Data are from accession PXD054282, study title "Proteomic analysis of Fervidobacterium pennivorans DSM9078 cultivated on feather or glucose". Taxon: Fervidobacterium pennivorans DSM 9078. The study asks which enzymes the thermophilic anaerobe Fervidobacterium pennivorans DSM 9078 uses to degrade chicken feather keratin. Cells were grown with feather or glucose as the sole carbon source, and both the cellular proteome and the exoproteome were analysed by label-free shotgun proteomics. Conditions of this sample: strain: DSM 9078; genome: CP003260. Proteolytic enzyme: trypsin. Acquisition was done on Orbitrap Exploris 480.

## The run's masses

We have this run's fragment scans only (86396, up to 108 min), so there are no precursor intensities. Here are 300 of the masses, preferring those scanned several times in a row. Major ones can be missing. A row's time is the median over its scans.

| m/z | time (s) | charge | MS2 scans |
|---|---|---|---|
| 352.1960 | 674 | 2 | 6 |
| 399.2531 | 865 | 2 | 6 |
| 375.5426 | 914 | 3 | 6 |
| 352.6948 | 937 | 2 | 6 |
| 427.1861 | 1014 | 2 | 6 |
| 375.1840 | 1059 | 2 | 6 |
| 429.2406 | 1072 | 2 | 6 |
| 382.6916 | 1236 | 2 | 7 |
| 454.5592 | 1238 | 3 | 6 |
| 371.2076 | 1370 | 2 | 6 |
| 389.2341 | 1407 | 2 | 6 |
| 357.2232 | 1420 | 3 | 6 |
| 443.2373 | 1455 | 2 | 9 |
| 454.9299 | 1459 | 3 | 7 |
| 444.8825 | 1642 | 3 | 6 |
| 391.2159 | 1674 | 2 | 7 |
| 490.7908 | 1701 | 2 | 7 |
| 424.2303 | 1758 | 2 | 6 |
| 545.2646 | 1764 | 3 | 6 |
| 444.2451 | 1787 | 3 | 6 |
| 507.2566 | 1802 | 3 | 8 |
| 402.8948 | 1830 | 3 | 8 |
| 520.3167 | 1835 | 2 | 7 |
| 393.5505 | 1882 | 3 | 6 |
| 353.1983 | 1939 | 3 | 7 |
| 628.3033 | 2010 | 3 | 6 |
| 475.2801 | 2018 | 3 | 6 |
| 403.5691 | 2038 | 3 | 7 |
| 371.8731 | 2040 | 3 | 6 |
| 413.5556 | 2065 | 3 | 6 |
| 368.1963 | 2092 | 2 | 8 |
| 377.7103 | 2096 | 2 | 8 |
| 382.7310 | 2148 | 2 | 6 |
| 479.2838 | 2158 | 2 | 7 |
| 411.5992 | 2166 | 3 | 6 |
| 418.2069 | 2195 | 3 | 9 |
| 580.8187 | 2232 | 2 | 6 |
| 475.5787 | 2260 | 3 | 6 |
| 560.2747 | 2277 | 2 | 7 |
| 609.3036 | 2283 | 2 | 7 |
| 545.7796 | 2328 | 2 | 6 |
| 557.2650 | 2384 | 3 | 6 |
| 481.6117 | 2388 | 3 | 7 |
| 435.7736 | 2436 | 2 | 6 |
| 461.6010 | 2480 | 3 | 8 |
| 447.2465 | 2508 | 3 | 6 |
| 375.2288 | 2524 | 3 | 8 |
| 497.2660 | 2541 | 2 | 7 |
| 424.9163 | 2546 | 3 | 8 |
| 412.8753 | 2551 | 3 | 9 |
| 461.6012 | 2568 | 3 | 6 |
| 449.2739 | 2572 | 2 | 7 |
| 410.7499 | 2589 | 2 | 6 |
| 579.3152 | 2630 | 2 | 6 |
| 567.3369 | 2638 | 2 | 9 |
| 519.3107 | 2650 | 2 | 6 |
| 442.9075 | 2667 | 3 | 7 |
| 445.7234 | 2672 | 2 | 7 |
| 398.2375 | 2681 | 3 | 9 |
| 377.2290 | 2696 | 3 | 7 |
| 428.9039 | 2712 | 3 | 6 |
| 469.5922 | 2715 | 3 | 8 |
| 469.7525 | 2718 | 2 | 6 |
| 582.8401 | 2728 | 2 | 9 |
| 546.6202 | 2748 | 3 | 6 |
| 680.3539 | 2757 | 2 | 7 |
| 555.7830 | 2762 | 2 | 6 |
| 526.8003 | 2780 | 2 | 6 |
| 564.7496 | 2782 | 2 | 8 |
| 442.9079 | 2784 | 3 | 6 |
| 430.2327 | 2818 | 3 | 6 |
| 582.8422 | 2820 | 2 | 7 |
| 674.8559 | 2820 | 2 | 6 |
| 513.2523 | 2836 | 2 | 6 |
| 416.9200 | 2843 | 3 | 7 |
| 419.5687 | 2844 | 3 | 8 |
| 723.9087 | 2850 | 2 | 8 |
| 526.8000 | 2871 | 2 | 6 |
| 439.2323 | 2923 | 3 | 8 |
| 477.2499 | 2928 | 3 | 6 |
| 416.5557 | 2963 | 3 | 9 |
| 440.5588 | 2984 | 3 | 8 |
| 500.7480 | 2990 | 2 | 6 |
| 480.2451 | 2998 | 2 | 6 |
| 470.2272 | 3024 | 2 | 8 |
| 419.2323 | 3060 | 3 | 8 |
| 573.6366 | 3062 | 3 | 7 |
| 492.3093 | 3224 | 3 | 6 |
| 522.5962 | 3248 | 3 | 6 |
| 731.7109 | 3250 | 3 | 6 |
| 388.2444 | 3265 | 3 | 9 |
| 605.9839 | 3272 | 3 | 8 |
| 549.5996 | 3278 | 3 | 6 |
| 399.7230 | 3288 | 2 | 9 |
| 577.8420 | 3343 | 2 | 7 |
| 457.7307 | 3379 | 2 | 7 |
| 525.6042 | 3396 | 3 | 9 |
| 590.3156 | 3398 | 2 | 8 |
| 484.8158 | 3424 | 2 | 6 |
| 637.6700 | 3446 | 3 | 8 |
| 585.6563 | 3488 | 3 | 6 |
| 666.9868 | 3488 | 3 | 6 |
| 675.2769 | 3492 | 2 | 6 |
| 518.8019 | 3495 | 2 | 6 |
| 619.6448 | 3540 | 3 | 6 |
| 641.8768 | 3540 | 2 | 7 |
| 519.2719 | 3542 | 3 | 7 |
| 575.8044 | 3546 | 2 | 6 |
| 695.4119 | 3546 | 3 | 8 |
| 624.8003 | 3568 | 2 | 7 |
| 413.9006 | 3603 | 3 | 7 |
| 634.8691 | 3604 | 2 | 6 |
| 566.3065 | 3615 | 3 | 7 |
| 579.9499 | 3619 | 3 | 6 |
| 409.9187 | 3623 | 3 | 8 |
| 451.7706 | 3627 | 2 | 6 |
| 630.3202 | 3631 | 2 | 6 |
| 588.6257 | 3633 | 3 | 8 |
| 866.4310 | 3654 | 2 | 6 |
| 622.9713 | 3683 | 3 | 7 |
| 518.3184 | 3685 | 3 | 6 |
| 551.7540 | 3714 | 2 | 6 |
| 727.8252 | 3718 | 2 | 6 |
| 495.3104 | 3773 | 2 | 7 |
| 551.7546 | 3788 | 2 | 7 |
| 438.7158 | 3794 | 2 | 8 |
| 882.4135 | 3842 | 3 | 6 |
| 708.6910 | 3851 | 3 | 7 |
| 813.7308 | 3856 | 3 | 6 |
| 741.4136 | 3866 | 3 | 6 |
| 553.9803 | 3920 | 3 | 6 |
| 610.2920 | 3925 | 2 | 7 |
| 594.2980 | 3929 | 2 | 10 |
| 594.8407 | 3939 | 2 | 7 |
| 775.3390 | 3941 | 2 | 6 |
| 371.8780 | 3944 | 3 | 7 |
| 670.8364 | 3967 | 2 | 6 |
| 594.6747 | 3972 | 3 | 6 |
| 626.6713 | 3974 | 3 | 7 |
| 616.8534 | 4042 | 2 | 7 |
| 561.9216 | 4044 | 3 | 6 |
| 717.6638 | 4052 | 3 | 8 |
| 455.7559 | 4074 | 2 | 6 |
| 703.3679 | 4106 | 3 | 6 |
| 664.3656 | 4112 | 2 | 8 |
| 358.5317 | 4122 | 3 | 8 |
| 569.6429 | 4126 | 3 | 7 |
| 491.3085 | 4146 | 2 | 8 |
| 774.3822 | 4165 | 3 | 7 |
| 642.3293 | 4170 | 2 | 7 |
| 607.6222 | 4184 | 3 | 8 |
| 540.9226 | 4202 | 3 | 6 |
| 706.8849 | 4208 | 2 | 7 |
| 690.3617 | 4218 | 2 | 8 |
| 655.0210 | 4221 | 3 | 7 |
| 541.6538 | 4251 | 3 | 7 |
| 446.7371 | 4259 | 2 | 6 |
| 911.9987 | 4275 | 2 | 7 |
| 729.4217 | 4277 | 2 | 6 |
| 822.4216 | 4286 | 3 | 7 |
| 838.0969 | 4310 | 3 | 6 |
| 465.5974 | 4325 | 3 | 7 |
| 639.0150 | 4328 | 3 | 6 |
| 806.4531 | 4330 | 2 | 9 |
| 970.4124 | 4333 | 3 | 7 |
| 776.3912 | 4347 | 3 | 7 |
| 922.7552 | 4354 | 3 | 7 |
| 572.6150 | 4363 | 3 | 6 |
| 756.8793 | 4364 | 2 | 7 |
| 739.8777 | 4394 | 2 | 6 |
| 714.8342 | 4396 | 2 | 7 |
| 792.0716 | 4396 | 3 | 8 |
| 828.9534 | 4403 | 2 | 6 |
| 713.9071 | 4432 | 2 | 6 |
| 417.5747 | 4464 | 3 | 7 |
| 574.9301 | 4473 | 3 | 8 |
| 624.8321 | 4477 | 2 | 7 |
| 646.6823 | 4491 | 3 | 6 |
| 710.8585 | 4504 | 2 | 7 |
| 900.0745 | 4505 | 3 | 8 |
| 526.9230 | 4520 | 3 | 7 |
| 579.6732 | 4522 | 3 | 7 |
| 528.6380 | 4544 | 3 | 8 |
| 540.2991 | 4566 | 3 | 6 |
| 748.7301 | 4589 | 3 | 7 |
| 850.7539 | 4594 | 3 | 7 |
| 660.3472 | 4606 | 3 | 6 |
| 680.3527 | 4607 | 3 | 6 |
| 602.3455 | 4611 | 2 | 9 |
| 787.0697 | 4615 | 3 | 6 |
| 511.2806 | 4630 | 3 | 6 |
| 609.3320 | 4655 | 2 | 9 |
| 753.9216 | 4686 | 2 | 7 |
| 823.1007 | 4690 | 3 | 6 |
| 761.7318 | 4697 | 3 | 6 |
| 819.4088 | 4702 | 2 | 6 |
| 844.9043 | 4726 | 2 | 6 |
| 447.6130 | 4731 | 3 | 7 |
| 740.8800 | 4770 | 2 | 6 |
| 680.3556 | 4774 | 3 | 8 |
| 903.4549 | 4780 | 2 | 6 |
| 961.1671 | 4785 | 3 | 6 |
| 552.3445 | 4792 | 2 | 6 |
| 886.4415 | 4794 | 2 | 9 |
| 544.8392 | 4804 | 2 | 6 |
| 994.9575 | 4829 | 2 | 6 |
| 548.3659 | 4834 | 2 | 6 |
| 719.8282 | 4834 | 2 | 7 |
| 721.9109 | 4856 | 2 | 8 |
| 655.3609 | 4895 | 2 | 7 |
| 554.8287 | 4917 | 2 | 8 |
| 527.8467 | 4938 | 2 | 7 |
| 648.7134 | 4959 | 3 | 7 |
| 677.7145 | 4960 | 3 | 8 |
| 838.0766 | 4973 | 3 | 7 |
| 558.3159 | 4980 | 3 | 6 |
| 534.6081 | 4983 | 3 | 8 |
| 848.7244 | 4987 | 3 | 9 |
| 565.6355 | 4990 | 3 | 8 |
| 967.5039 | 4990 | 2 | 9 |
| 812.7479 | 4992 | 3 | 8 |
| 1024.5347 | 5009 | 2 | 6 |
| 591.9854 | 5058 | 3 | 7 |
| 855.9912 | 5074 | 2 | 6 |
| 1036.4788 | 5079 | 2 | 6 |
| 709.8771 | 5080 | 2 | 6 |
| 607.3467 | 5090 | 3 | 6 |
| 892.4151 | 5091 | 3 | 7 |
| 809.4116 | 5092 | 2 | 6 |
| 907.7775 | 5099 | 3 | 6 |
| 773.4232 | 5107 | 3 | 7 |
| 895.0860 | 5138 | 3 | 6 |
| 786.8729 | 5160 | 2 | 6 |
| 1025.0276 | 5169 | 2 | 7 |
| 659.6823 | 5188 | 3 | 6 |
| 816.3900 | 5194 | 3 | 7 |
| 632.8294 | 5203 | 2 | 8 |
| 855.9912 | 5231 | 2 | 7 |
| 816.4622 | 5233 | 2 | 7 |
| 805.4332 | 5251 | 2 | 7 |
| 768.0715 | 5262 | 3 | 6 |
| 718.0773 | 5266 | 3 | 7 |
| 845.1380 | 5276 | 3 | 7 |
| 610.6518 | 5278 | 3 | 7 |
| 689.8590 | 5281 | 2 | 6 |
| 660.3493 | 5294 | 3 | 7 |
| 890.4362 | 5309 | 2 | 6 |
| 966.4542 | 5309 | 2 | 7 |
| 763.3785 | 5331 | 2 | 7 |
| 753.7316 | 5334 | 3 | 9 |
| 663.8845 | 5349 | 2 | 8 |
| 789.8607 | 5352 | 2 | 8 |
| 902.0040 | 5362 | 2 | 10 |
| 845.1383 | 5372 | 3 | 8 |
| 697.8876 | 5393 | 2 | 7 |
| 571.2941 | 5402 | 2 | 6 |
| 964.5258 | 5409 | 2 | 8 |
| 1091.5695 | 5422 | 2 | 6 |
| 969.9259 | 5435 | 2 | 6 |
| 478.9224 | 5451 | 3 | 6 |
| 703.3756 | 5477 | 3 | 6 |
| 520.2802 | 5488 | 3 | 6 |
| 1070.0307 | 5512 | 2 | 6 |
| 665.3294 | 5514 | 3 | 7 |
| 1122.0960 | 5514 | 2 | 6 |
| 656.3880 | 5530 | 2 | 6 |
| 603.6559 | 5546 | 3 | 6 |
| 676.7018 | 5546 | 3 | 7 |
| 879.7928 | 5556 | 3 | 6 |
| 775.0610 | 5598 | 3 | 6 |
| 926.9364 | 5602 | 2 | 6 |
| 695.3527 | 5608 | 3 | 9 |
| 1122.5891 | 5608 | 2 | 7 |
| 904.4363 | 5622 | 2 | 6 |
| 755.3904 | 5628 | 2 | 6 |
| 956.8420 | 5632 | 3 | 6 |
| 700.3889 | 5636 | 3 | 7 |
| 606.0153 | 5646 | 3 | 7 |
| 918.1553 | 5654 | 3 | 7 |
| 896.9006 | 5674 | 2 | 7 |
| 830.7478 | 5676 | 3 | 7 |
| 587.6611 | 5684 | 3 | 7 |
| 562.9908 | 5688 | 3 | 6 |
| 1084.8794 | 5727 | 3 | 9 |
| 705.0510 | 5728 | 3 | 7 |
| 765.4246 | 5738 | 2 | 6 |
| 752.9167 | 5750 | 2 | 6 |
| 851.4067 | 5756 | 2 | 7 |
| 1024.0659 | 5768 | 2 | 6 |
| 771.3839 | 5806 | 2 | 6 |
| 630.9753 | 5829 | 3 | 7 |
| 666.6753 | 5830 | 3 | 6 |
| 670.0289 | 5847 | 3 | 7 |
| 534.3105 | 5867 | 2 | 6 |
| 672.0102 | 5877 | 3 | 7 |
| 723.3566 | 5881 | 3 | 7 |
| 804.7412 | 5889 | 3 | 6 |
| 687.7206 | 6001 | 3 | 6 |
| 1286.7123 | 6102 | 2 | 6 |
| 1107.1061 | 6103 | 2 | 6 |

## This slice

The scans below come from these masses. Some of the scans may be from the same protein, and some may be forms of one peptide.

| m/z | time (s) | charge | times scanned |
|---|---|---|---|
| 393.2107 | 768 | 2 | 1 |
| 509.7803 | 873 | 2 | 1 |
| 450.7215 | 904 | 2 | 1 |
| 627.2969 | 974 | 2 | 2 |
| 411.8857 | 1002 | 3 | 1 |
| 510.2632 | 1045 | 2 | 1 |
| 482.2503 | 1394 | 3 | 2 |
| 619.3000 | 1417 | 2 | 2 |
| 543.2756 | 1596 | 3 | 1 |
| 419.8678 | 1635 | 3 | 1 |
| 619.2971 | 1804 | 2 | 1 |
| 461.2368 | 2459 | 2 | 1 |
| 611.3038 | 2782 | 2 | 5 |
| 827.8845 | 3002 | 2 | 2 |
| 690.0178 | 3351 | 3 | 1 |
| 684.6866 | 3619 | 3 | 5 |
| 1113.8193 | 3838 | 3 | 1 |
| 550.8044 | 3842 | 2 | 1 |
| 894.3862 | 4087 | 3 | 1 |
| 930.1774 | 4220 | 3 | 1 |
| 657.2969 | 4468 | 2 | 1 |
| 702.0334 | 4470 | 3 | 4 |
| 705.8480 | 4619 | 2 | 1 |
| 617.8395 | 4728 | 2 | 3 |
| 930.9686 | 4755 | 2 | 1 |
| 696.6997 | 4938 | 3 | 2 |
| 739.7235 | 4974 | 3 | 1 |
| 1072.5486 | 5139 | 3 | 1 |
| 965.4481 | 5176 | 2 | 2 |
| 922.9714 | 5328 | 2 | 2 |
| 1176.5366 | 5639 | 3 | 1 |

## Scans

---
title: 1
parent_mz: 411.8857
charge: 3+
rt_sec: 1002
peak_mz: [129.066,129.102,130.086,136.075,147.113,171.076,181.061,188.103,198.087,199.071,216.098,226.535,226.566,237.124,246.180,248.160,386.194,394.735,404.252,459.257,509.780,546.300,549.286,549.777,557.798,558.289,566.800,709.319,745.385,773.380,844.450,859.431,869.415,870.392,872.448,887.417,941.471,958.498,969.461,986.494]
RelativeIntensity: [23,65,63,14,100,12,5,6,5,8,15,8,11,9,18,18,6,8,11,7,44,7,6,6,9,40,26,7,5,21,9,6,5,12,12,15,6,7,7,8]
Candidate peptides: {"TNTERVESAVK": "secure"}
Fragment ions:
  129.102 y(1)-H2O
  130.086 y(1)-NH3
  147.113 y(1)
  188.103 a(2)
  198.087 b(2)-H2O
  199.071 b(2)-NH3
  216.098 b(2)
  246.180 y(2)
  394.735 y(7)++
  404.252 y(4)
  459.257 y(8)++
  509.780 y(9)++
  557.798 y(10)-H2O++
  558.289 y(10)-NH3++
  566.800 y(10)++

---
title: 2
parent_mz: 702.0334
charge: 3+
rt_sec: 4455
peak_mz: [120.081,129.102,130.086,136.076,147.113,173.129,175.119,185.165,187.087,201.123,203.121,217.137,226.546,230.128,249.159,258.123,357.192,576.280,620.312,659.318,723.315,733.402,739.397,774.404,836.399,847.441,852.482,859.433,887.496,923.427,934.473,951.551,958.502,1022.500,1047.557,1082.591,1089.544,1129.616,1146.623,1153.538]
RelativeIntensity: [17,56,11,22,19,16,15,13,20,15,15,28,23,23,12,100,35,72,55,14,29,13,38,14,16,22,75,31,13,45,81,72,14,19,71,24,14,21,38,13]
Candidate peptides: {"IGVKPEDIVMVSIM(ox)PC(cam)TAK": "secure"}
Fragment ions:
  129.102 y(1)-H2O
  130.086 y(1)-NH3
  147.113 y(1)
  201.123 y(2)-NH3
  576.280 y(5)
  659.318 y(6)-CH4SO
  723.315 y(6)
  739.397 b(7)
  836.399 y(7)
  852.482 b(8)
  859.433 y(8)-CH4SO
  923.427 y(8)
  951.551 b(9)
  958.502 y(9)-CH4SO
  1022.500 y(9)
  1082.591 b(10)
  1089.544 y(10)-CH4SO
  1153.538 y(10)
Likely co-fragmented peptide: AWVISNLPYGQR (2+), giving y(1) 175.119, b(2) 258.123, b(3) 357.192, y(5) 620.312, y(6) 733.402, y(7) 847.441, y(8) 934.473, y(9) 1047.557, y(10) 1146.623

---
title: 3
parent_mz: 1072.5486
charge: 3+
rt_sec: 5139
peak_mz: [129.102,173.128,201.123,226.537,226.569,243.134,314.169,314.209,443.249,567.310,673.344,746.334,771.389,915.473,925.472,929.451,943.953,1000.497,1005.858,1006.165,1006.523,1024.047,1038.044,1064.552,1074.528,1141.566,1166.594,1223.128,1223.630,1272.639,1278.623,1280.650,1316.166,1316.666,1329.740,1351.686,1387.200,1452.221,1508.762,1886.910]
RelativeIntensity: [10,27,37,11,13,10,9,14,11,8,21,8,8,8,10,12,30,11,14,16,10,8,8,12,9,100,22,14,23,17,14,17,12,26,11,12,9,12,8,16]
Candidate peptides: {"TVLEAAADLGFKIPTLC(cam)HHPELEPIGAC(cam)R": "secure"}
Fragment ions:
  173.128 a(2)
  201.123 b(2)
  243.134 int(LE)
  314.169 int(LEA)
  314.209 b(3)
  443.249 b(4)
  567.310 b(6)-H2O
  673.344 y(6)
  771.389 b(8)
  915.473 y(8)
  943.953 y(16)++
  1000.497 y(17)++
  1038.044 b(19)++
  1064.552 y(18)++
  1141.566 y(10)
  1166.594 y(20)++
  1223.128 y(21)++
  1223.630 y(21)++ isotope
  1278.623 y(11)
  1280.650 y(22)++
  1316.166 y(23)++
  1316.666 y(23)++ isotope
  1329.740 b(13)
  1351.686 y(24)++
  1387.200 y(25)++
  1886.910 y(16)

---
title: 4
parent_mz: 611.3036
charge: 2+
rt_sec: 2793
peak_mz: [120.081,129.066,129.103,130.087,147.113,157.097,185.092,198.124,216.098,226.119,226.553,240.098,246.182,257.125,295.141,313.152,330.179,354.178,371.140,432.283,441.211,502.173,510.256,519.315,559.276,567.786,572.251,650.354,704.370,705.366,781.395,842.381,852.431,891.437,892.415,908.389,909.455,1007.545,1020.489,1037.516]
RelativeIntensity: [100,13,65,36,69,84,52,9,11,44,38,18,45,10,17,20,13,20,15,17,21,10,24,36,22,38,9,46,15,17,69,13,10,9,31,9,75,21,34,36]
Candidate peptides: {"SPQQMMSSVVK": "secure"}
Fragment ions:
  129.103 y(1)-H2O
  130.087 y(1)-NH3
  147.113 y(1)
  157.097 a(2)
  185.092 b(2)
  198.124 int(PQ-CO)
  226.119 int(PQ)
  246.182 y(2)
  257.125 int(QQ)
  295.141 b(3)-H2O
  313.152 b(3)
  354.178 int(PQQ)
  432.283 y(4)
  441.211 b(4)
  510.256 y(9)-H2O++
  519.315 y(5)
  559.276 y(10)-NH3++
  567.786 y(10)++
  572.251 b(5)
  650.354 y(6)
  781.395 y(7)
  891.437 y(8)-H2O
  909.455 y(8)
  1020.489 y(9)-NH3
  1037.516 y(9)

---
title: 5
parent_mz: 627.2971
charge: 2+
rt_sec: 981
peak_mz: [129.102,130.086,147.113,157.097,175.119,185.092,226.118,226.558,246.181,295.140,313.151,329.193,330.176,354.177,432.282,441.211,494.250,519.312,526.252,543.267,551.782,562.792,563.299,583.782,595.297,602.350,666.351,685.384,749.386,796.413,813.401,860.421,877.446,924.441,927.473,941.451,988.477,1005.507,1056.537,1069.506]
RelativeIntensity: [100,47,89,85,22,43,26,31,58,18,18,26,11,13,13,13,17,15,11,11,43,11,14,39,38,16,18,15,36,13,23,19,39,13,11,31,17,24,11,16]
Relative to scan 4, this peptide measures about 31.99 Da heavier. The peaks in common include scan 4's b(2), b(3), b(4), y(1), y(2), y(4) and y(5). Shifted by that mass, divided by the ion's charge: scan 4's y(8) to 941.451, y(9) to 1069.506, y(10)++ to 583.782.
Candidate peptides: {"SPQQM(ox)M(ox)SSVVK": "secure"}
Fragment ions:
  129.102 y(1)-H2O
  130.086 y(1)-NH3
  147.113 y(1)
  157.097 a(2)
  185.092 b(2)
  226.118 int(PQ)
  246.181 y(2)
  295.140 b(3)-H2O
  313.151 b(3)
  354.177 int(PQQ)
  432.282 y(4)
  441.211 b(4)
  519.312 y(5)
  526.252 y(9)-H2O++
  551.782 y(10)-CH4SO++
  583.782 y(10)++
  595.297 parent-CH4SO++
  602.350 y(6)-CH4SO
  666.351 y(6)
  749.386 y(7)-CH4SO
  877.446 y(8)-CH4SO
  941.451 y(8)
  1005.507 y(9)-CH4SO
  1069.506 y(9)

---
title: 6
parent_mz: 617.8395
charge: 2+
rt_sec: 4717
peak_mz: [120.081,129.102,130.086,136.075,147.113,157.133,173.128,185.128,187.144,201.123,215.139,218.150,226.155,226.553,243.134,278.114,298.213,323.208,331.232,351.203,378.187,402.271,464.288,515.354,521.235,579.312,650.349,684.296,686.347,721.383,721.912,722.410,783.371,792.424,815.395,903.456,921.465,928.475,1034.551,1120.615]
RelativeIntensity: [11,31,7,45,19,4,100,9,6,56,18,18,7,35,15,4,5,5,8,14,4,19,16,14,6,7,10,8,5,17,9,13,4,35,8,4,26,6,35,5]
Candidate peptides: {"TVLEAAADLGFK": "secure"}
Fragment ions:
  120.081 Imm-F
  129.102 y(1)-H2O
  130.086 y(1)-NH3
  147.113 y(1)
  173.128 a(2)
  201.123 b(2)
  215.139 int(LE-CO)
  243.134 int(LE)
  351.203 y(3)
  464.288 y(4)
  579.312 y(5)
  650.349 y(6)
  721.383 y(7)
  792.424 y(8)
  903.456 y(9)-H2O
  921.465 y(9)
  1034.551 y(10)

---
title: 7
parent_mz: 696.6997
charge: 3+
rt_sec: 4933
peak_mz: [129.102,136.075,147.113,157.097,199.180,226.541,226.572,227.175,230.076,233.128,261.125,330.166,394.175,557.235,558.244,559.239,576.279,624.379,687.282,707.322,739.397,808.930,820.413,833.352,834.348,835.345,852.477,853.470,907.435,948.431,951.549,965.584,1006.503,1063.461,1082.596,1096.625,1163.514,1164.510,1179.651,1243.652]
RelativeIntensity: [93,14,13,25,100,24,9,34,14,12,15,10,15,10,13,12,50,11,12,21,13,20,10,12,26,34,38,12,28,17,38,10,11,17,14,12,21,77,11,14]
Against scan 2, this peptide measures about 16.00 Da lighter. The peaks in common include that scan's b(7), b(8), b(9), b(10), y(1) and y(5). Shifted by that mass: scan 2's y(6) to 707.322, y(7) to 820.413, y(8) to 907.435, y(9) to 1006.503.
Candidate peptides: {"IGVKPEDIVMVSIMPC(cam)TAK": "secure"}
Fragment ions:
  129.102 y(1)-H2O
  147.113 y(1)
  576.279 y(5)
  624.379 b(6)
  707.322 y(6)
  739.397 b(7)
  820.413 y(7)
  852.477 b(8)
  907.435 y(8)
  951.549 b(9)
  1006.503 y(9)
  1082.596 b(10)

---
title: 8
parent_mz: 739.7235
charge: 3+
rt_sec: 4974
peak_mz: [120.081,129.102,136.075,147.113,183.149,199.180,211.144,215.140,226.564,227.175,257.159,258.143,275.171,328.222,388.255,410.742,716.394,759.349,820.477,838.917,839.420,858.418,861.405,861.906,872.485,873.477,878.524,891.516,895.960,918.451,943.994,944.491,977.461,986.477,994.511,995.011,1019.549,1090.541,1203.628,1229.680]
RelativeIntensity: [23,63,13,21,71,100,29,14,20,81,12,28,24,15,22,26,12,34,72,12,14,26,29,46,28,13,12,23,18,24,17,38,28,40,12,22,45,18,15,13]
Candidate peptides: {"LVHMYDVQPIFGVNVNIEK picked at isotope +2": "probable"}
Fragment ions:
  120.081 Imm-F
  129.102 y(1)-H2O
  136.075 Imm-Y
  147.113 y(1)
  258.143 y(2)-H2O
  716.394 y(6)
  759.349 b(6)
  858.418 b(7)
  872.485 y(8)
  986.477 b(8)
  1019.549 y(9)
  1229.680 y(11)

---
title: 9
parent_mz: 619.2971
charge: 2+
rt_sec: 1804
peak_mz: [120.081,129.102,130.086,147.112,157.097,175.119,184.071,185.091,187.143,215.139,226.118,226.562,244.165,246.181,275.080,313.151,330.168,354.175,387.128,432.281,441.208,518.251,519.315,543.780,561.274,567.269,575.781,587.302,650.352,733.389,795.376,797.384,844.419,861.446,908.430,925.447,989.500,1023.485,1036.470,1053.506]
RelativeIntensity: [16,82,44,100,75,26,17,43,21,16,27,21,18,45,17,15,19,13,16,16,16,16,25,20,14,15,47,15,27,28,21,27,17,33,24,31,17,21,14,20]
Compared with scan 5, this peptide measures about 16.00 Da lighter. Shared peaks include that scan's b(2), b(3), b(4), y(1), y(2), y(4) and y(5). Shifted by that mass, divided by the ion's charge: that scan's y(6) to 650.352, y(8) to 925.447, y(9) to 1053.506, y(10)++ to 575.781.
Candidate peptides: {"SPQQM(ox)MSSVVK": "probable"}
Fragment ions:
  129.102 y(1)-H2O
  130.086 y(1)-NH3
  147.112 y(1)
  157.097 a(2)
  185.091 b(2)
  226.118 int(PQ)
  246.181 y(2)
  313.151 b(3)
  354.175 int(PQQ)
  432.281 y(4)
  441.208 b(4)
  518.251 y(9)-H2O++
  519.315 y(5)
  543.780 y(10)-CH4SO++
  567.269 y(10)-NH3++
  575.781 y(10)++
  587.302 parent-CH4SO++
  650.352 y(6)
  733.389 y(7)-CH4SO
  797.384 y(7)
  861.446 y(8)-CH4SO
  925.447 y(8)
  989.500 y(9)-CH4SO
  1036.470 y(9)-NH3
  1053.506 y(9)

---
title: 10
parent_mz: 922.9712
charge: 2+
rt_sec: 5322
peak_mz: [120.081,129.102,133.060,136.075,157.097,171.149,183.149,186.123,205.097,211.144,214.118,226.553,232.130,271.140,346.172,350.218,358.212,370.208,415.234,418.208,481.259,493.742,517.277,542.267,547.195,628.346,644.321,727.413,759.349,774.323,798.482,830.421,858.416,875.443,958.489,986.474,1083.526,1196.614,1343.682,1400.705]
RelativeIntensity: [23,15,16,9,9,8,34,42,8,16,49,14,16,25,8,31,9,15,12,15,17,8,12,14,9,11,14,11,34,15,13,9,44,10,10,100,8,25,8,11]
Candidate peptides: {"LVHMYDVQPIFGVNVN": "secure"}
Fragment ions:
  120.081 Imm-F
  129.102 int(GV-CO)
  133.060 y(1)
  136.075 Imm-Y
  157.097 int(GV)
  183.149 int(PI-CO)
  205.097 int(FG)
  211.144 int(PI)
  214.118 y(2)-H2O
  232.130 y(2)
  271.140 int(GVN)
  346.172 y(3)
  350.218 b(3)
  358.212 int(PIF)
  370.208 int(GVNV)
  415.234 int(PIFG)
  418.208 int(FGVN)
  481.259 b(4)
  493.742 b(8)++
  542.267 b(9)++
  547.195 int(HMYD)
  628.346 int(PIFGVN)
  644.321 b(5)
  759.349 b(6)
  830.421 a(7)
  858.416 b(7)
  986.474 b(8)
  1083.526 b(9)
  1196.614 b(10)
  1343.682 b(11)
  1400.705 b(12)

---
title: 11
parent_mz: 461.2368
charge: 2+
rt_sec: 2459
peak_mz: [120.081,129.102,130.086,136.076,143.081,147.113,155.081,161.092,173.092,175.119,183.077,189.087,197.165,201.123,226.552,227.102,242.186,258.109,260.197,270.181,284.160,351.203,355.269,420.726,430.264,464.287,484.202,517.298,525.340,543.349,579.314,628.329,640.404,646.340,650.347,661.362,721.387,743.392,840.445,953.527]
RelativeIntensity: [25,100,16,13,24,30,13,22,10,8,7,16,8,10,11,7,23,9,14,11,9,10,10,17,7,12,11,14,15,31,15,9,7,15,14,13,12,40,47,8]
Against scan 6, the neutral mass is about 313.21 Da lighter. Recurring here: that scan's y(1), y(3), y(4), y(5), y(6) and y(7).
Candidate peptides: {"EAAADLGFK": "secure"}
Fragment ions:
  120.081 Imm-F
  129.102 y(1)-H2O
  130.086 y(1)-NH3
  147.113 y(1)
  173.092 a(2)
  183.077 b(2)-H2O
  258.109 int(AAD)
  351.203 y(3)
  464.287 y(4)
  579.314 y(5)
  650.347 y(6)
  721.387 y(7)

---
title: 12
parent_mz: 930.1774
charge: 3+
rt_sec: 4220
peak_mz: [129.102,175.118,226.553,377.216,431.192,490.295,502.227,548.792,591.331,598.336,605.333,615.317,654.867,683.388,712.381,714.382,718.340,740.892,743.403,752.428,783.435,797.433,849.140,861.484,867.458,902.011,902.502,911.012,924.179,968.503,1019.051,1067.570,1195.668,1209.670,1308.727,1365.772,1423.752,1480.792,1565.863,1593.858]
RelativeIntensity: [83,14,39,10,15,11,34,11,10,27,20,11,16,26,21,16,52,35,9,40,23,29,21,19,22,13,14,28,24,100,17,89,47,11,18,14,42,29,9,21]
Candidate peptides: {"KDEITRPQQLVDGIKVTDYVITTR": "secure"}
Fragment ions:
  175.118 y(1)
  377.216 y(3)
  490.295 y(4)
  548.792 b(9)++
  598.336 y(10)++
  605.333 b(10)++
  654.867 b(11)++
  683.388 y(12)++
  712.381 b(12)++
  740.892 b(13)++
  743.403 b(6)
  752.428 y(6)
  797.433 b(14)++
  849.140 y(22)+++
  861.484 b(15)++
  867.458 y(7)
  902.011 b(16)-H2O++
  902.502 b(16)-NH3++
  911.012 b(16)++
  924.179 parent-H2O+++
  1019.051 b(18)++
  1067.570 y(9)
  1195.668 y(10)
  1209.670 b(10)
  1308.727 b(11)
  1365.772 y(12)
  1423.752 b(12)
  1565.863 a(14)
  1593.858 b(14)

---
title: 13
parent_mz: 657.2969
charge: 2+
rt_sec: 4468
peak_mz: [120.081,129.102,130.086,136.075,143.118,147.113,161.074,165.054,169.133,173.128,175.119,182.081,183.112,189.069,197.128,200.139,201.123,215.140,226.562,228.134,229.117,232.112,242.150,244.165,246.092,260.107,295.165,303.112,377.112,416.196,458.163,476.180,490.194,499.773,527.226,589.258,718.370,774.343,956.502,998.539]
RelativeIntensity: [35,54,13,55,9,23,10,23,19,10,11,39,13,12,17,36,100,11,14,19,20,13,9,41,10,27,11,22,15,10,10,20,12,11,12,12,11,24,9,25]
Candidate peptides: {"VC(cam)SEIQGMNIY": "secure"}
Fragment ions:
  136.075 Imm-Y
  182.081 y(1)
  232.112 a(2)
  260.107 b(2)
  295.165 y(2)
  303.112 int(GMN)
  377.112 int(C(cam)SE)
  416.196 int(GMNI)
  476.180 b(4)
  490.194 int(C(cam)SEI)
  589.258 b(5)
  774.343 b(7)

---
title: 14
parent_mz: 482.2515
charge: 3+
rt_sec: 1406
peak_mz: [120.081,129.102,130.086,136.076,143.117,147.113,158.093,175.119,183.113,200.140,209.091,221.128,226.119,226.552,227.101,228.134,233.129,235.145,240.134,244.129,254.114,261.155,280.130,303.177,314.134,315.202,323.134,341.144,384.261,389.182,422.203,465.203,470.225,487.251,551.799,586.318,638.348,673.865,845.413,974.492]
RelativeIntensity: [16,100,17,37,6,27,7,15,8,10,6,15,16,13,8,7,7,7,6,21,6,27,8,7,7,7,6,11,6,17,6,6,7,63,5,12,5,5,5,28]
Candidate peptides: {"INDKPYQVPENK": "secure"}
Fragment ions:
  129.102 y(1)-H2O
  130.086 y(1)-NH3
  136.076 Imm-Y
  147.113 y(1)
  200.140 a(2)
  209.091 int(PE-H2O)
  227.101 int(PE)
  228.134 b(2)
  244.129 y(4)++
  261.155 y(2)
  323.134 int(PEN-H2O)
  341.144 int(PEN)
  389.182 int(PYQ)
  470.225 y(4)-NH3
  487.251 y(4)
  551.799 y(9)++
  586.318 y(5)
  974.492 y(8)

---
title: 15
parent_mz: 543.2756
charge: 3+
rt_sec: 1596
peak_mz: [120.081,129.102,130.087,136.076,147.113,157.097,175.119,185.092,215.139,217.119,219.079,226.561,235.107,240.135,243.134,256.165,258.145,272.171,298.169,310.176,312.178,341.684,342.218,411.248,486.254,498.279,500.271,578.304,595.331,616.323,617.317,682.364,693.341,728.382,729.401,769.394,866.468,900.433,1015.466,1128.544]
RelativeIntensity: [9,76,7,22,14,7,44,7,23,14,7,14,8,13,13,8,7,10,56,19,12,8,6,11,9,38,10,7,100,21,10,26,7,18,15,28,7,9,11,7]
Candidate peptides: {"IEKEIDMSSPSVHR": "secure"}
Fragment ions:
  157.097 int(SP-CO)
  175.119 y(1)
  185.092 int(SP)
  215.139 a(2)
  219.079 int(MS)
  240.135 int(EK-H2O)
  243.134 b(2)
  258.145 int(EK)
  298.169 y(5)++
  312.178 y(2)
  341.684 y(6)++
  411.248 y(3)
  486.254 int(KEID)
  498.279 y(4)
  500.271 b(4)
  578.304 y(5)-NH3
  595.331 y(5)
  682.364 y(6)
  693.341 y(12)++
  728.382 b(6)
  769.394 y(7)
  900.433 y(8)
  1015.466 y(9)
  1128.544 y(10)

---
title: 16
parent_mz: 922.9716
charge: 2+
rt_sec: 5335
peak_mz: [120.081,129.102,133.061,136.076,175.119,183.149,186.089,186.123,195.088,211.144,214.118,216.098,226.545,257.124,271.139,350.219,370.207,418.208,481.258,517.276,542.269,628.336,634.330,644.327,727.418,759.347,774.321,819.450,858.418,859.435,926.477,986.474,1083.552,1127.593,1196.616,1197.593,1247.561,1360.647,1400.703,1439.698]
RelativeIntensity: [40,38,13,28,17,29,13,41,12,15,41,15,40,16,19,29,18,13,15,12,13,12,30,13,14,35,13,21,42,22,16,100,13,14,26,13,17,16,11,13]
Same precursor as scan 10 and at about the same time. Recurring here: that scan's b(5), b(6), b(7), b(8), b(9)++, b(10), b(12) and y(1).
Candidate peptides: {"LVHMYDVQPIFGVNVN": "secure"}
Fragment ions:
  120.081 Imm-F
  133.061 y(1)
  136.076 Imm-Y
  214.118 y(2)-H2O
  271.139 int(GVN)
  350.219 b(3)
  370.207 int(GVNV)
  418.208 int(FGVN)
  481.258 b(4)
  542.269 b(9)++
  644.327 b(5)
  759.347 b(6)
  858.418 b(7)
  986.474 b(8)
  1196.616 b(10)
  1400.703 b(12)

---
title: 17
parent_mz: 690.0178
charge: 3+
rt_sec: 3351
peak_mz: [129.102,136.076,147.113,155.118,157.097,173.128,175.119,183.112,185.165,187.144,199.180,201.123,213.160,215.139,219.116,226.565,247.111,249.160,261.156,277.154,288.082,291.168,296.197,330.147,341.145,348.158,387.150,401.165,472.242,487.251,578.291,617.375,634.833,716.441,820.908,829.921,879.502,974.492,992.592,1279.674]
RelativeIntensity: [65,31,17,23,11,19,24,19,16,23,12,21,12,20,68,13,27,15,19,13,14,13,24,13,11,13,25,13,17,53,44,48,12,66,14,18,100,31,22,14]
Compared with scan 14, this peptide measures about 623.30 Da heavier. The peaks in common include that scan's y(1), y(2), y(4) and y(8).
Candidate peptides: {"M(ox)VTIYINDKPYQVPENK": "probable"}
Fragment ions:
  129.102 y(1)-H2O
  136.076 Imm-Y
  147.113 y(1)
  183.112 b(2)-CH4SO
  219.116 a(2)
  247.111 b(2)
  261.156 y(2)
  330.147 b(3)-H2O
  341.145 int(PEN)
  348.158 b(3)
  487.251 y(4)
  974.492 y(8)

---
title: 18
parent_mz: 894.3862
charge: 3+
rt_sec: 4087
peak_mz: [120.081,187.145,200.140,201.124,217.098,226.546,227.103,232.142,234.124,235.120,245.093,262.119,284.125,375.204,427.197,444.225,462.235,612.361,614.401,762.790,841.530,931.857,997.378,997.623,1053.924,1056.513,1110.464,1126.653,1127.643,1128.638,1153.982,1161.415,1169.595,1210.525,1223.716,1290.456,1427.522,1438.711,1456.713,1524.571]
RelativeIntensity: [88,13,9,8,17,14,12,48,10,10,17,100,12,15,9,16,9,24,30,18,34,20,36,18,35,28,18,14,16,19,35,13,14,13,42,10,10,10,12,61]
Candidate peptides: {"FNLSLIMSNHPHEC(cam)MYC(cam)EADGR": "secure"}
Fragment ions:
  120.081 Imm-F
  201.124 int(LS)
  232.142 y(2)
  234.124 a(2)
  235.120 int(HP)
  245.093 b(2)-NH3
  262.119 b(2)
  375.204 b(3)
  444.225 b(4)-H2O
  462.235 b(4)
  762.790 y(12)++
  931.857 y(15)++
  997.378 y(16)++
  1053.924 y(17)++
  1110.464 y(18)++
  1153.982 y(19)++
  1161.415 y(9)
  1210.525 y(20)++
  1290.456 y(10)
  1427.522 y(11)
  1524.571 y(12)

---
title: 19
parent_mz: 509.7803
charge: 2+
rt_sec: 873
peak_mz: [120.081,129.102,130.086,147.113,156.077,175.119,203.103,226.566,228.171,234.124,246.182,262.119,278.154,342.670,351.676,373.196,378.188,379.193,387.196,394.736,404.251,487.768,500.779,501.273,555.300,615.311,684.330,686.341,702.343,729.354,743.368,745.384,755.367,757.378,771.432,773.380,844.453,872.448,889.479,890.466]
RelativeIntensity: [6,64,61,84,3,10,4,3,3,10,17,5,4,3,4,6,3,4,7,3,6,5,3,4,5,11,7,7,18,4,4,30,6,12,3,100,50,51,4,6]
Compared with scan 1, the neutral mass is about 215.09 Da lighter. Shared peaks include that scan's y(1), y(2), y(4) and y(7)++.
Candidate peptides: {"TERVESAVK": "secure"}
Fragment ions:
  129.102 y(1)-H2O
  130.086 y(1)-NH3
  147.113 y(1)
  203.103 a(2)
  228.171 y(2)-H2O
  246.182 y(2)
  342.670 b(6)-H2O++
  351.676 b(6)++
  378.188 b(7)-H2O++
  387.196 b(3)
  394.736 y(7)++
  404.251 y(4)
  500.779 parent-H2O++
  615.311 b(5)
  684.330 b(6)-H2O
  702.343 b(6)
  745.384 a(7)
  755.367 b(7)-H2O
  771.432 y(7)-NH3
  773.380 b(7)
  844.453 a(8)
  872.448 b(8)

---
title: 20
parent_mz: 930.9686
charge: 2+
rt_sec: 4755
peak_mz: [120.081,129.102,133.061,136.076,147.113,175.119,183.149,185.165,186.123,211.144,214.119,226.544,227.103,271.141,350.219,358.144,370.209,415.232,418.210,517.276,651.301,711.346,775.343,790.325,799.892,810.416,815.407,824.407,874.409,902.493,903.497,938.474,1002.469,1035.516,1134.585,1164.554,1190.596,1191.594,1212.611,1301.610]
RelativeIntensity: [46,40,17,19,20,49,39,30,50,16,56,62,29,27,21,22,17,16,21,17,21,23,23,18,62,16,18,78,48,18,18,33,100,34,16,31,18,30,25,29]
Compared with scan 16, this peptide measures about 15.99 Da heavier. The peaks in common include that scan's b(3) and y(1). Moved by the same mass: that scan's b(6) to 775.343, b(7) to 874.409, b(8) to 1002.469, b(10) to 1212.611.
Candidate peptides: {"LVHM(ox)YDVQPIFGVNVN": "probable"}
Fragment ions:
  120.081 Imm-F
  133.061 y(1)
  136.076 Imm-Y
  185.165 a(2)
  214.119 y(2)-H2O
  271.141 int(GVN)
  350.219 b(3)
  370.209 int(GVNV)
  415.232 int(PIFG)
  418.210 int(FGVN)
  711.346 b(6)-CH4SO
  775.343 b(6)
  810.416 b(7)-CH4SO
  815.407 b(14)++
  874.409 b(7)
  938.474 b(8)-CH4SO
  1002.469 b(8)
  1212.611 b(10)

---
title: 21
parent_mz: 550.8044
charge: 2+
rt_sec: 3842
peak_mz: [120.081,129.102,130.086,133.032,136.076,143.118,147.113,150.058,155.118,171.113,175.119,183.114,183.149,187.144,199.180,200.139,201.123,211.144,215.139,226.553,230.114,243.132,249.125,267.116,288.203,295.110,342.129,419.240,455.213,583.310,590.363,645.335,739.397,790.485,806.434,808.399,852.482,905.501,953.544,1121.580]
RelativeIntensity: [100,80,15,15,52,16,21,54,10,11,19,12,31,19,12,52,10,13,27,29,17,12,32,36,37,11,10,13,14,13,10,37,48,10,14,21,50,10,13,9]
Relative to scan 2, the neutral mass is about 1003.48 Da lighter. Shared peaks include that scan's b(7) and b(8). Moved by the same mass: scan 2's y(10) to 150.058 (y(1) here).
Candidate peptides: {"IGVKPEDIVM": "favoured"}
Fragment ions:
  143.118 a(2)
  150.058 y(1)
  171.113 b(2)
  249.125 y(2)
  342.129 int(PED)
  455.213 int(PEDI)
  739.397 b(7)
  852.482 b(8)

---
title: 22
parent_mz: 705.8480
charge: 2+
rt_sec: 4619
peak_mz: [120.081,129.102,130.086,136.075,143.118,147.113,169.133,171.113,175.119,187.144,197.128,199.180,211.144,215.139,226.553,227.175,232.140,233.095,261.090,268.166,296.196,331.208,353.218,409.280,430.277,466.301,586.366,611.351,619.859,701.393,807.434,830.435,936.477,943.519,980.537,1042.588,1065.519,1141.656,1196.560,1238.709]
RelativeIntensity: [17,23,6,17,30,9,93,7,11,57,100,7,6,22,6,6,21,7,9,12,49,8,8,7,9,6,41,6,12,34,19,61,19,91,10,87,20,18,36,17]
Candidate peptides: {"TIMEEGYELIGR": "secure"}
Fragment ions:
  136.075 Imm-Y
  175.119 y(1)
  187.144 a(2)
  197.128 b(2)-H2O
  215.139 b(2)
  232.140 y(2)
  807.434 y(7)
  936.477 y(8)
  1065.519 y(9)
  1196.560 y(10)

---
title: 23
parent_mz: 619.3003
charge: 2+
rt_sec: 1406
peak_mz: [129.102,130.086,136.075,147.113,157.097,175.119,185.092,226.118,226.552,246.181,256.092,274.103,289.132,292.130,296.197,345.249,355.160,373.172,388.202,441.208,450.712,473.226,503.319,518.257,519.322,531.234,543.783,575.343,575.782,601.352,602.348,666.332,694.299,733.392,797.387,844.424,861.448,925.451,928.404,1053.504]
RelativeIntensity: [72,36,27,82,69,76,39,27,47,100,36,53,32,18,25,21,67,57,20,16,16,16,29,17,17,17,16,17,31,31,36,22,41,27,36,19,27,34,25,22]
The same precursor as scan 9, but 7 min earlier. A modification may sit on another residue here, which would move the fragments between the two sites. The peaks in common include that scan's b(2), b(4), y(1), y(2), y(7), y(8), y(9) and y(10)++.
Candidate peptides: {"SPQQMM(ox)SSVVK": "uncertain", "SPQQM(ox)MSSVVK": "uncertain"}
Same sequence; the site is what is uncertain.
Fragment ions for the leading candidate:
  129.102 y(1)-H2O
  130.086 y(1)-NH3
  147.113 y(1)
  157.097 a(2)
  185.092 b(2)
  246.181 y(2)
  345.249 y(3)
  441.208 b(4)
  543.783 y(10)-CH4SO++
  575.782 y(10)++
  602.348 y(6)-CH4SO
  733.392 y(7)-CH4SO
  797.387 y(7)
  861.448 y(8)-CH4SO
  925.451 y(8)
  1053.504 y(9)

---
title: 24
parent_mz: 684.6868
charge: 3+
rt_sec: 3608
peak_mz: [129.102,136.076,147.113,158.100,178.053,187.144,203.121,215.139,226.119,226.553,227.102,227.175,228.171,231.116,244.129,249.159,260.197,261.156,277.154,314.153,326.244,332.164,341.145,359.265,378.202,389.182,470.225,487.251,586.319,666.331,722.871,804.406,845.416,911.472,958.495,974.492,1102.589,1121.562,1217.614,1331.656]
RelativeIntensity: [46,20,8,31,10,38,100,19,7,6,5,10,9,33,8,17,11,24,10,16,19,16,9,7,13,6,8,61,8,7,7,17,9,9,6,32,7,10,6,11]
Relative to scan 17, this peptide measures about 15.99 Da lighter. Shared peaks include that scan's y(1), y(2), y(4) and y(8). Moved by the same mass: that scan's b(2) to 231.116, b(3) to 332.164.
Candidate peptides: {"MVTIYINDKPYQVPENK": "secure"}
Fragment ions:
  129.102 y(1)-H2O
  136.076 Imm-Y
  147.113 y(1)
  187.144 int(TI-CO)
  203.121 a(2)
  215.139 int(TI)
  227.102 int(PE)
  231.116 b(2)
  244.129 y(4)++
  249.159 int(IY-CO)
  261.156 y(2)
  277.154 int(IY)
  314.153 b(3)-H2O
  332.164 b(3)
  341.145 int(PEN)
  378.202 int(TIY)
  389.182 int(PYQ)
  470.225 y(4)-NH3
  487.251 y(4)
  586.319 y(5)
  666.331 y(11)++
  722.871 y(12)++
  804.406 y(13)++
  911.472 y(15)++
  974.492 y(8)
  1102.589 y(9)
  1217.614 y(10)
  1331.656 y(11)

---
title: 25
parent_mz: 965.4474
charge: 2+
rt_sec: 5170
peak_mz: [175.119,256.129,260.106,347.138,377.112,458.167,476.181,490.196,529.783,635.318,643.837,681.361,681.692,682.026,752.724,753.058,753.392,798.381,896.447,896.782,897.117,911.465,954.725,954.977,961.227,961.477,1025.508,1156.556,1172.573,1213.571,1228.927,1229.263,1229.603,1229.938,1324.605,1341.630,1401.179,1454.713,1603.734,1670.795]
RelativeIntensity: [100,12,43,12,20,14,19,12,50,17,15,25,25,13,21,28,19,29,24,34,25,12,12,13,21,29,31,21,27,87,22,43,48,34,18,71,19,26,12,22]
Relative to scan 13, the neutral mass is about 616.30 Da heavier. The peaks in common include that scan's b(2) and b(4). Moved by the same mass: scan 13's y(1) to 798.381 (y(6) here), y(2) to 911.465 (y(7) here).
Candidate peptides: {"VC(cam)SEIQGMNIYSMIER": "secure"}
Fragment ions:
  175.119 y(1)
  260.106 b(2)
  347.138 b(3)
  377.112 int(C(cam)SE)
  458.167 b(4)-H2O
  476.181 b(4)
  490.196 int(C(cam)SEI)
  635.318 y(5)
  798.381 y(6)
  911.465 y(7)
  1025.508 y(8)
  1156.556 y(9)
  1213.571 y(10)
  1324.605 y(11)-NH3
  1341.630 y(11)
  1454.713 y(12)
  1670.795 y(14)

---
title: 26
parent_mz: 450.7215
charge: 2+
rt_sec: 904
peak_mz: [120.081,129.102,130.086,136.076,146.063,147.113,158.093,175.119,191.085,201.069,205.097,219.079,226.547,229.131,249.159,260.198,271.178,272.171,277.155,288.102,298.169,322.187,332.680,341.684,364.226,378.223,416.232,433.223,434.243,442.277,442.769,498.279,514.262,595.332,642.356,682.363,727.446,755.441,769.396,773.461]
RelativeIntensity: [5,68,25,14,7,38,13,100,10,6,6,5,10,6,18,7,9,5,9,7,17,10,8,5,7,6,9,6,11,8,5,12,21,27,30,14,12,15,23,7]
Relative to scan 15, this peptide measures about 727.38 Da lighter. Shared peaks include that scan's y(1), y(4), y(5), y(5)++, y(6), y(6)++ and y(7).
Candidate peptides: {"MSSPSVHR": "secure"}
Fragment ions:
  158.093 y(1)-NH3
  175.119 y(1)
  191.085 a(2)
  201.069 b(2)-H2O
  219.079 b(2)
  288.102 b(3)-H2O
  298.169 y(5)++
  332.680 y(6)-H2O++
  341.684 y(6)++
  498.279 y(4)
  595.332 y(5)
  682.363 y(6)
  769.396 y(7)

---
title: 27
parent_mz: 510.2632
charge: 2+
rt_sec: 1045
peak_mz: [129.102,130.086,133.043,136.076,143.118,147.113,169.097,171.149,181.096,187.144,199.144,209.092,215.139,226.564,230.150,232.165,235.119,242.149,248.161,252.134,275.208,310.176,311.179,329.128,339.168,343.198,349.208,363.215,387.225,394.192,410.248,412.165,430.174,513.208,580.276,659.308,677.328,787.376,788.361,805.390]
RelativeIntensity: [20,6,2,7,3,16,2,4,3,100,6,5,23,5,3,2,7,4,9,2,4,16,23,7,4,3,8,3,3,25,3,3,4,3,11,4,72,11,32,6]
Candidate peptides: {"TLQPAC(cam)TTK": "secure"}
Fragment ions:
  129.102 y(1)-H2O
  130.086 y(1)-NH3
  133.043 Imm-C(cam)
  147.113 y(1)
  169.097 int(PA)
  187.144 a(2)
  215.139 b(2)
  230.150 y(2)-H2O
  242.149 int(LQ)
  248.161 y(2)
  329.128 int(PAC(cam))
  339.168 y(6)++
  343.198 b(3)
  349.208 y(3)
  394.192 y(7)-H2O++
  430.174 int(PAC(cam)T)
  580.276 y(5)
  677.328 y(6)
  787.376 y(7)-H2O
  788.361 y(7)-NH3
  805.390 y(7)

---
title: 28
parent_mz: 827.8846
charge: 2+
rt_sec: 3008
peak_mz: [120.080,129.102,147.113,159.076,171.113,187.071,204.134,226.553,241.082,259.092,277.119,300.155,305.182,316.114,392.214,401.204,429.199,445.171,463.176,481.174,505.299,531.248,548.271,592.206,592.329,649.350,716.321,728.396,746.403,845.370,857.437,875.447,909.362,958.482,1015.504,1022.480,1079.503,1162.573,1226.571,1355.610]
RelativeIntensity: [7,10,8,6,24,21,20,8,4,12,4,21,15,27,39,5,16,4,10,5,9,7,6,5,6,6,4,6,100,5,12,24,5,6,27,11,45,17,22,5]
Candidate peptides: {"IGEEFGM(ox)EPGSISTGK": "secure"}
Fragment ions:
  120.080 Imm-F
  129.102 y(1)-H2O
  147.113 y(1)
  159.076 int(TG)
  171.113 b(2)
  187.071 int(GE)
  204.134 y(2)
  241.082 int(EE-H2O)
  259.092 int(EE)
  277.119 int(EF)
  300.155 b(3)
  305.182 y(3)
  316.114 int(GEE)
  392.214 y(4)
  401.204 a(4)
  429.199 b(4)
  481.174 int(EFGM(ox))
  505.299 y(5)
  531.248 y(11)-H2O++
  592.329 y(6)
  649.350 y(7)
  716.321 b(7)-CH4SO
  728.396 y(8)-H2O
  746.403 y(8)
  845.370 b(8)-CH4SO
  857.437 y(9)-H2O
  875.447 y(9)
  909.362 b(8)
  958.482 y(10)-CH4SO
  1015.504 y(11)-CH4SO
  1022.480 y(10)
  1079.503 y(11)
  1162.573 y(12)-CH4SO
  1226.571 y(12)
  1355.610 y(13)

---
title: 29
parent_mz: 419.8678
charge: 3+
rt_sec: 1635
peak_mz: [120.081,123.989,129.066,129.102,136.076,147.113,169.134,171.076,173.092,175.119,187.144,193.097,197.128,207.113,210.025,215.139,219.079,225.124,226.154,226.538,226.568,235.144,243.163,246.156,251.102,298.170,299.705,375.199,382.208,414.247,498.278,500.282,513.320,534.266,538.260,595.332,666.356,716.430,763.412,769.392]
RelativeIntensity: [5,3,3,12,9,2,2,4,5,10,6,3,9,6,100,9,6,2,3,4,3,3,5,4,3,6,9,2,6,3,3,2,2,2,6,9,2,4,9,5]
Against scan 26, this peptide measures about 357.15 Da heavier. The peaks in common include that scan's y(1), y(4), y(5), y(5)++ and y(7).
Candidate peptides: {"EIDMSSPSVHR": "probable"}
Fragment ions:
  175.119 y(1)
  215.139 a(2)
  225.124 b(2)-H2O
  298.170 y(5)++
  498.278 y(4)
  595.332 y(5)
  769.392 y(7)

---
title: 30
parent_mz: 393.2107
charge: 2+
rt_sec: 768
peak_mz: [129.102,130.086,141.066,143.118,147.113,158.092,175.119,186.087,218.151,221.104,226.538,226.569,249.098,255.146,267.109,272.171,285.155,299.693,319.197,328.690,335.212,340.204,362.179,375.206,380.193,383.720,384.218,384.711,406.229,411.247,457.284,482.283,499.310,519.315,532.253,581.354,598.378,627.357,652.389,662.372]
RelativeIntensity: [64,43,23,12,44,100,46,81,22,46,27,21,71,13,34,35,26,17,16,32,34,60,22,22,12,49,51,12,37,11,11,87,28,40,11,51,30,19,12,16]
Candidate peptides: {"EHLSTAK": "secure"}
Fragment ions:
  129.102 y(1)-H2O
  130.086 y(1)-NH3
  147.113 y(1)
  218.151 y(2)
  249.098 b(2)-H2O
  267.109 b(2)
  319.197 y(3)
  328.690 y(6)++
  362.179 b(3)-H2O
  380.193 b(3)
  406.229 y(4)
  519.315 y(5)

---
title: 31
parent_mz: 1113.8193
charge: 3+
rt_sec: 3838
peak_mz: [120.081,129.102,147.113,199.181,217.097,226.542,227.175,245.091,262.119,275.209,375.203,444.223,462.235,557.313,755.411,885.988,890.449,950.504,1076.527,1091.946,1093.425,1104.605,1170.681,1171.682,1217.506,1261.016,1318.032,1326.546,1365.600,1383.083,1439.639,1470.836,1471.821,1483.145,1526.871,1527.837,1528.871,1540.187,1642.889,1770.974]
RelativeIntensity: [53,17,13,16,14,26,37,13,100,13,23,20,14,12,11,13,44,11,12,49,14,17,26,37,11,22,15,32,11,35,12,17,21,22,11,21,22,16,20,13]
Compared with scan 18, this peptide measures about 658.30 Da heavier. Shared peaks include scan 18's b(2), b(3) and b(4). Moved by the same mass, divided by the ion's charge: scan 18's y(2) to 890.449 (y(7) here), y(12)++ to 1091.946 (y(17)++ here), y(15)++ to 1261.016 (y(20)++ here), y(16)++ to 1326.546 (y(21)++ here), y(17)++ to 1383.083 (y(22)++ here).
Candidate peptides: {"FNLSLIMSNHPHEC(cam)MYC(cam)EADGRC(cam)ELQK": "probable"}
Fragment ions:
  120.081 Imm-F
  129.102 y(1)-H2O
  147.113 y(1)
  199.181 int(LI-CO)
  227.175 int(LI)
  245.091 b(2)-NH3
  262.119 b(2)
  375.203 b(3)
  444.223 b(4)-H2O
  462.235 b(4)
  557.313 b(5)-H2O
  890.449 y(7)
  1076.527 y(9)
  1091.946 y(17)++
  1217.506 y(19)++
  1261.016 y(20)++
  1318.032 y(21)-NH3++
  1326.546 y(21)++
  1365.600 y(11)
  1383.083 y(22)++
  1439.639 y(23)++
  1483.145 y(24)++

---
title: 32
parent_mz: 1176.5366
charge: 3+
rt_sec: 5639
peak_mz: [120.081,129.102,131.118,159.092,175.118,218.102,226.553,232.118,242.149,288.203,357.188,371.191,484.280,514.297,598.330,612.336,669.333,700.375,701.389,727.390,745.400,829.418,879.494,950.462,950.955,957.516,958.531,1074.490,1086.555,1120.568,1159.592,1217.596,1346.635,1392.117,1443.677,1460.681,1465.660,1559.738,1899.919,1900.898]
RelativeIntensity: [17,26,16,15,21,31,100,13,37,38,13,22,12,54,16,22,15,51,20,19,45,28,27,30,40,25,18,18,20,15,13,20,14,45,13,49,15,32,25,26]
Candidate peptides: {"LQNGGKFPMFTSC(cam)C(cam)PGWVNEMEKEWPELR": "secure"}
Fragment ions:
  120.081 Imm-F
  159.092 Imm-W
  175.118 y(1)
  242.149 b(2)
  288.203 y(2)
  357.188 int(NGGK)
  514.297 y(4)
  598.330 b(6)
  700.375 y(5)
  727.390 b(7)-H2O
  745.400 b(7)
  829.418 y(6)
  950.462 y(15)++
  957.516 y(7)
  1086.555 y(8)
  1120.568 b(10)
  1217.596 y(9)
  1346.635 y(10)
  1392.117 y(22)++
  1443.677 y(11)-NH3
  1460.681 y(11)
  1465.660 y(23)++
  1559.738 y(12)
  1899.919 y(15)

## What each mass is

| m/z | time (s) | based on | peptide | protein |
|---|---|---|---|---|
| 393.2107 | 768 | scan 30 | EHLSTAK | Hydrogenase, Fe-only (H9UA90) |
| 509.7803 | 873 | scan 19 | TERVESAVK | Hydrogenase, Fe-only (H9UA90) |
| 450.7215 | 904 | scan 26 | MSSPSVHR | Hydrogenase, Fe-only (H9UA90) |
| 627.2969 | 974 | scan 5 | SPQQM(ox)M(ox)SSVVK | Hydrogenase, Fe-only (H9UA90) |
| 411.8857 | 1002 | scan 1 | TNTERVESAVK | Hydrogenase, Fe-only (H9UA90) |
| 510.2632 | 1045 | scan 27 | TLQPAC(cam)TTK | Hydrogenase, Fe-only (H9UA90) |
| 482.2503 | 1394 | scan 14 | INDKPYQVPENK | Hydrogenase, Fe-only (H9UA90) |
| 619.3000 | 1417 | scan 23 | SPQQMM(ox)SSVVK (site uncertain) | Hydrogenase, Fe-only (H9UA90) |
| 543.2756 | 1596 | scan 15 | IEKEIDMSSPSVHR | Hydrogenase, Fe-only (H9UA90) |
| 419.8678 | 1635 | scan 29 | EIDMSSPSVHR | Hydrogenase, Fe-only (H9UA90) |
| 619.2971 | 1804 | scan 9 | SPQQM(ox)MSSVVK | Hydrogenase, Fe-only (H9UA90) |
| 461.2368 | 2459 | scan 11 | EAAADLGFK | Hydrogenase, Fe-only (H9UA90) |
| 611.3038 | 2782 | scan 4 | SPQQMMSSVVK | Hydrogenase, Fe-only (H9UA90) |
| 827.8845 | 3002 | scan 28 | IGEEFGM(ox)EPGSISTGK | Hydrogenase, Fe-only (H9UA90) |
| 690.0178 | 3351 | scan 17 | M(ox)VTIYINDKPYQVPENK | Hydrogenase, Fe-only (H9UA90) |
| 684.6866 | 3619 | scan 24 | MVTIYINDKPYQVPENK | Hydrogenase, Fe-only (H9UA90) |
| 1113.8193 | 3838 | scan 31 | FNLSLIMSNHPHEC(cam)MYC(cam)EADGRC(cam)ELQK | Hydrogenase, Fe-only (H9UA90) |
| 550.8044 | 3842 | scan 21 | IGVKPEDIVM (uncertain) | Hydrogenase, Fe-only (H9UA90), if the peptide is right |
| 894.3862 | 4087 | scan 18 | FNLSLIMSNHPHEC(cam)MYC(cam)EADGR | Hydrogenase, Fe-only (H9UA90) |
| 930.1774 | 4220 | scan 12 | KDEITRPQQLVDGIKVTDYVITTR | Hydrogenase, Fe-only (H9UA90) |
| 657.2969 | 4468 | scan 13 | VC(cam)SEIQGMNIY | Hydrogenase, Fe-only (H9UA90) |
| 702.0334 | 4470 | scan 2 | IGVKPEDIVMVSIM(ox)PC(cam)TAK | Hydrogenase, Fe-only (H9UA90) |
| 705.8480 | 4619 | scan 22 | TIMEEGYELIGR | Hydrogenase, Fe-only (H9UA90) |
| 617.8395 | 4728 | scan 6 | TVLEAAADLGFK | Hydrogenase, Fe-only (H9UA90) |
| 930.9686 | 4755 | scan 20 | LVHM(ox)YDVQPIFGVNVN | Hydrogenase, Fe-only (H9UA90) |
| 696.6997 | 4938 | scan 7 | IGVKPEDIVMVSIMPC(cam)TAK | Hydrogenase, Fe-only (H9UA90) |
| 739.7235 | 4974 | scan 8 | LVHMYDVQPIFGVNVNIEK picked at isotope +2 | Hydrogenase, Fe-only (H9UA90) |
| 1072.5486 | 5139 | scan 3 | TVLEAAADLGFKIPTLC(cam)HHPELEPIGAC(cam)R | Hydrogenase, Fe-only (H9UA90) |
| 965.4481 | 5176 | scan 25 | VC(cam)SEIQGMNIYSMIER | Hydrogenase, Fe-only (H9UA90) |
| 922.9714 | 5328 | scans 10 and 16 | LVHMYDVQPIFGVNVN | Hydrogenase, Fe-only (H9UA90) |
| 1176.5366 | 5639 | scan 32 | LQNGGKFPMFTSC(cam)C(cam)PGWVNEMEKEWPELR | Hydrogenase, Fe-only (H9UA90) |

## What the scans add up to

- Scans 1, 2, 3, 4, 5, 6, 7, 8, 9, 10, 11, 12, 13, 14, 15, 16, 17, 18, 19, 20, 22, 23, 24, 25, 26, 27, 28, 29, 30, 31 and 32: 24 peptides of Hydrogenase, Fe-only (Ferpe_0292, H9UA90). These scans cover residues 1-46, 57-65, 74-141, 155-170, 238-253, 276-334 and 341-383 of its 588 residues. Scan 21 may belong here too.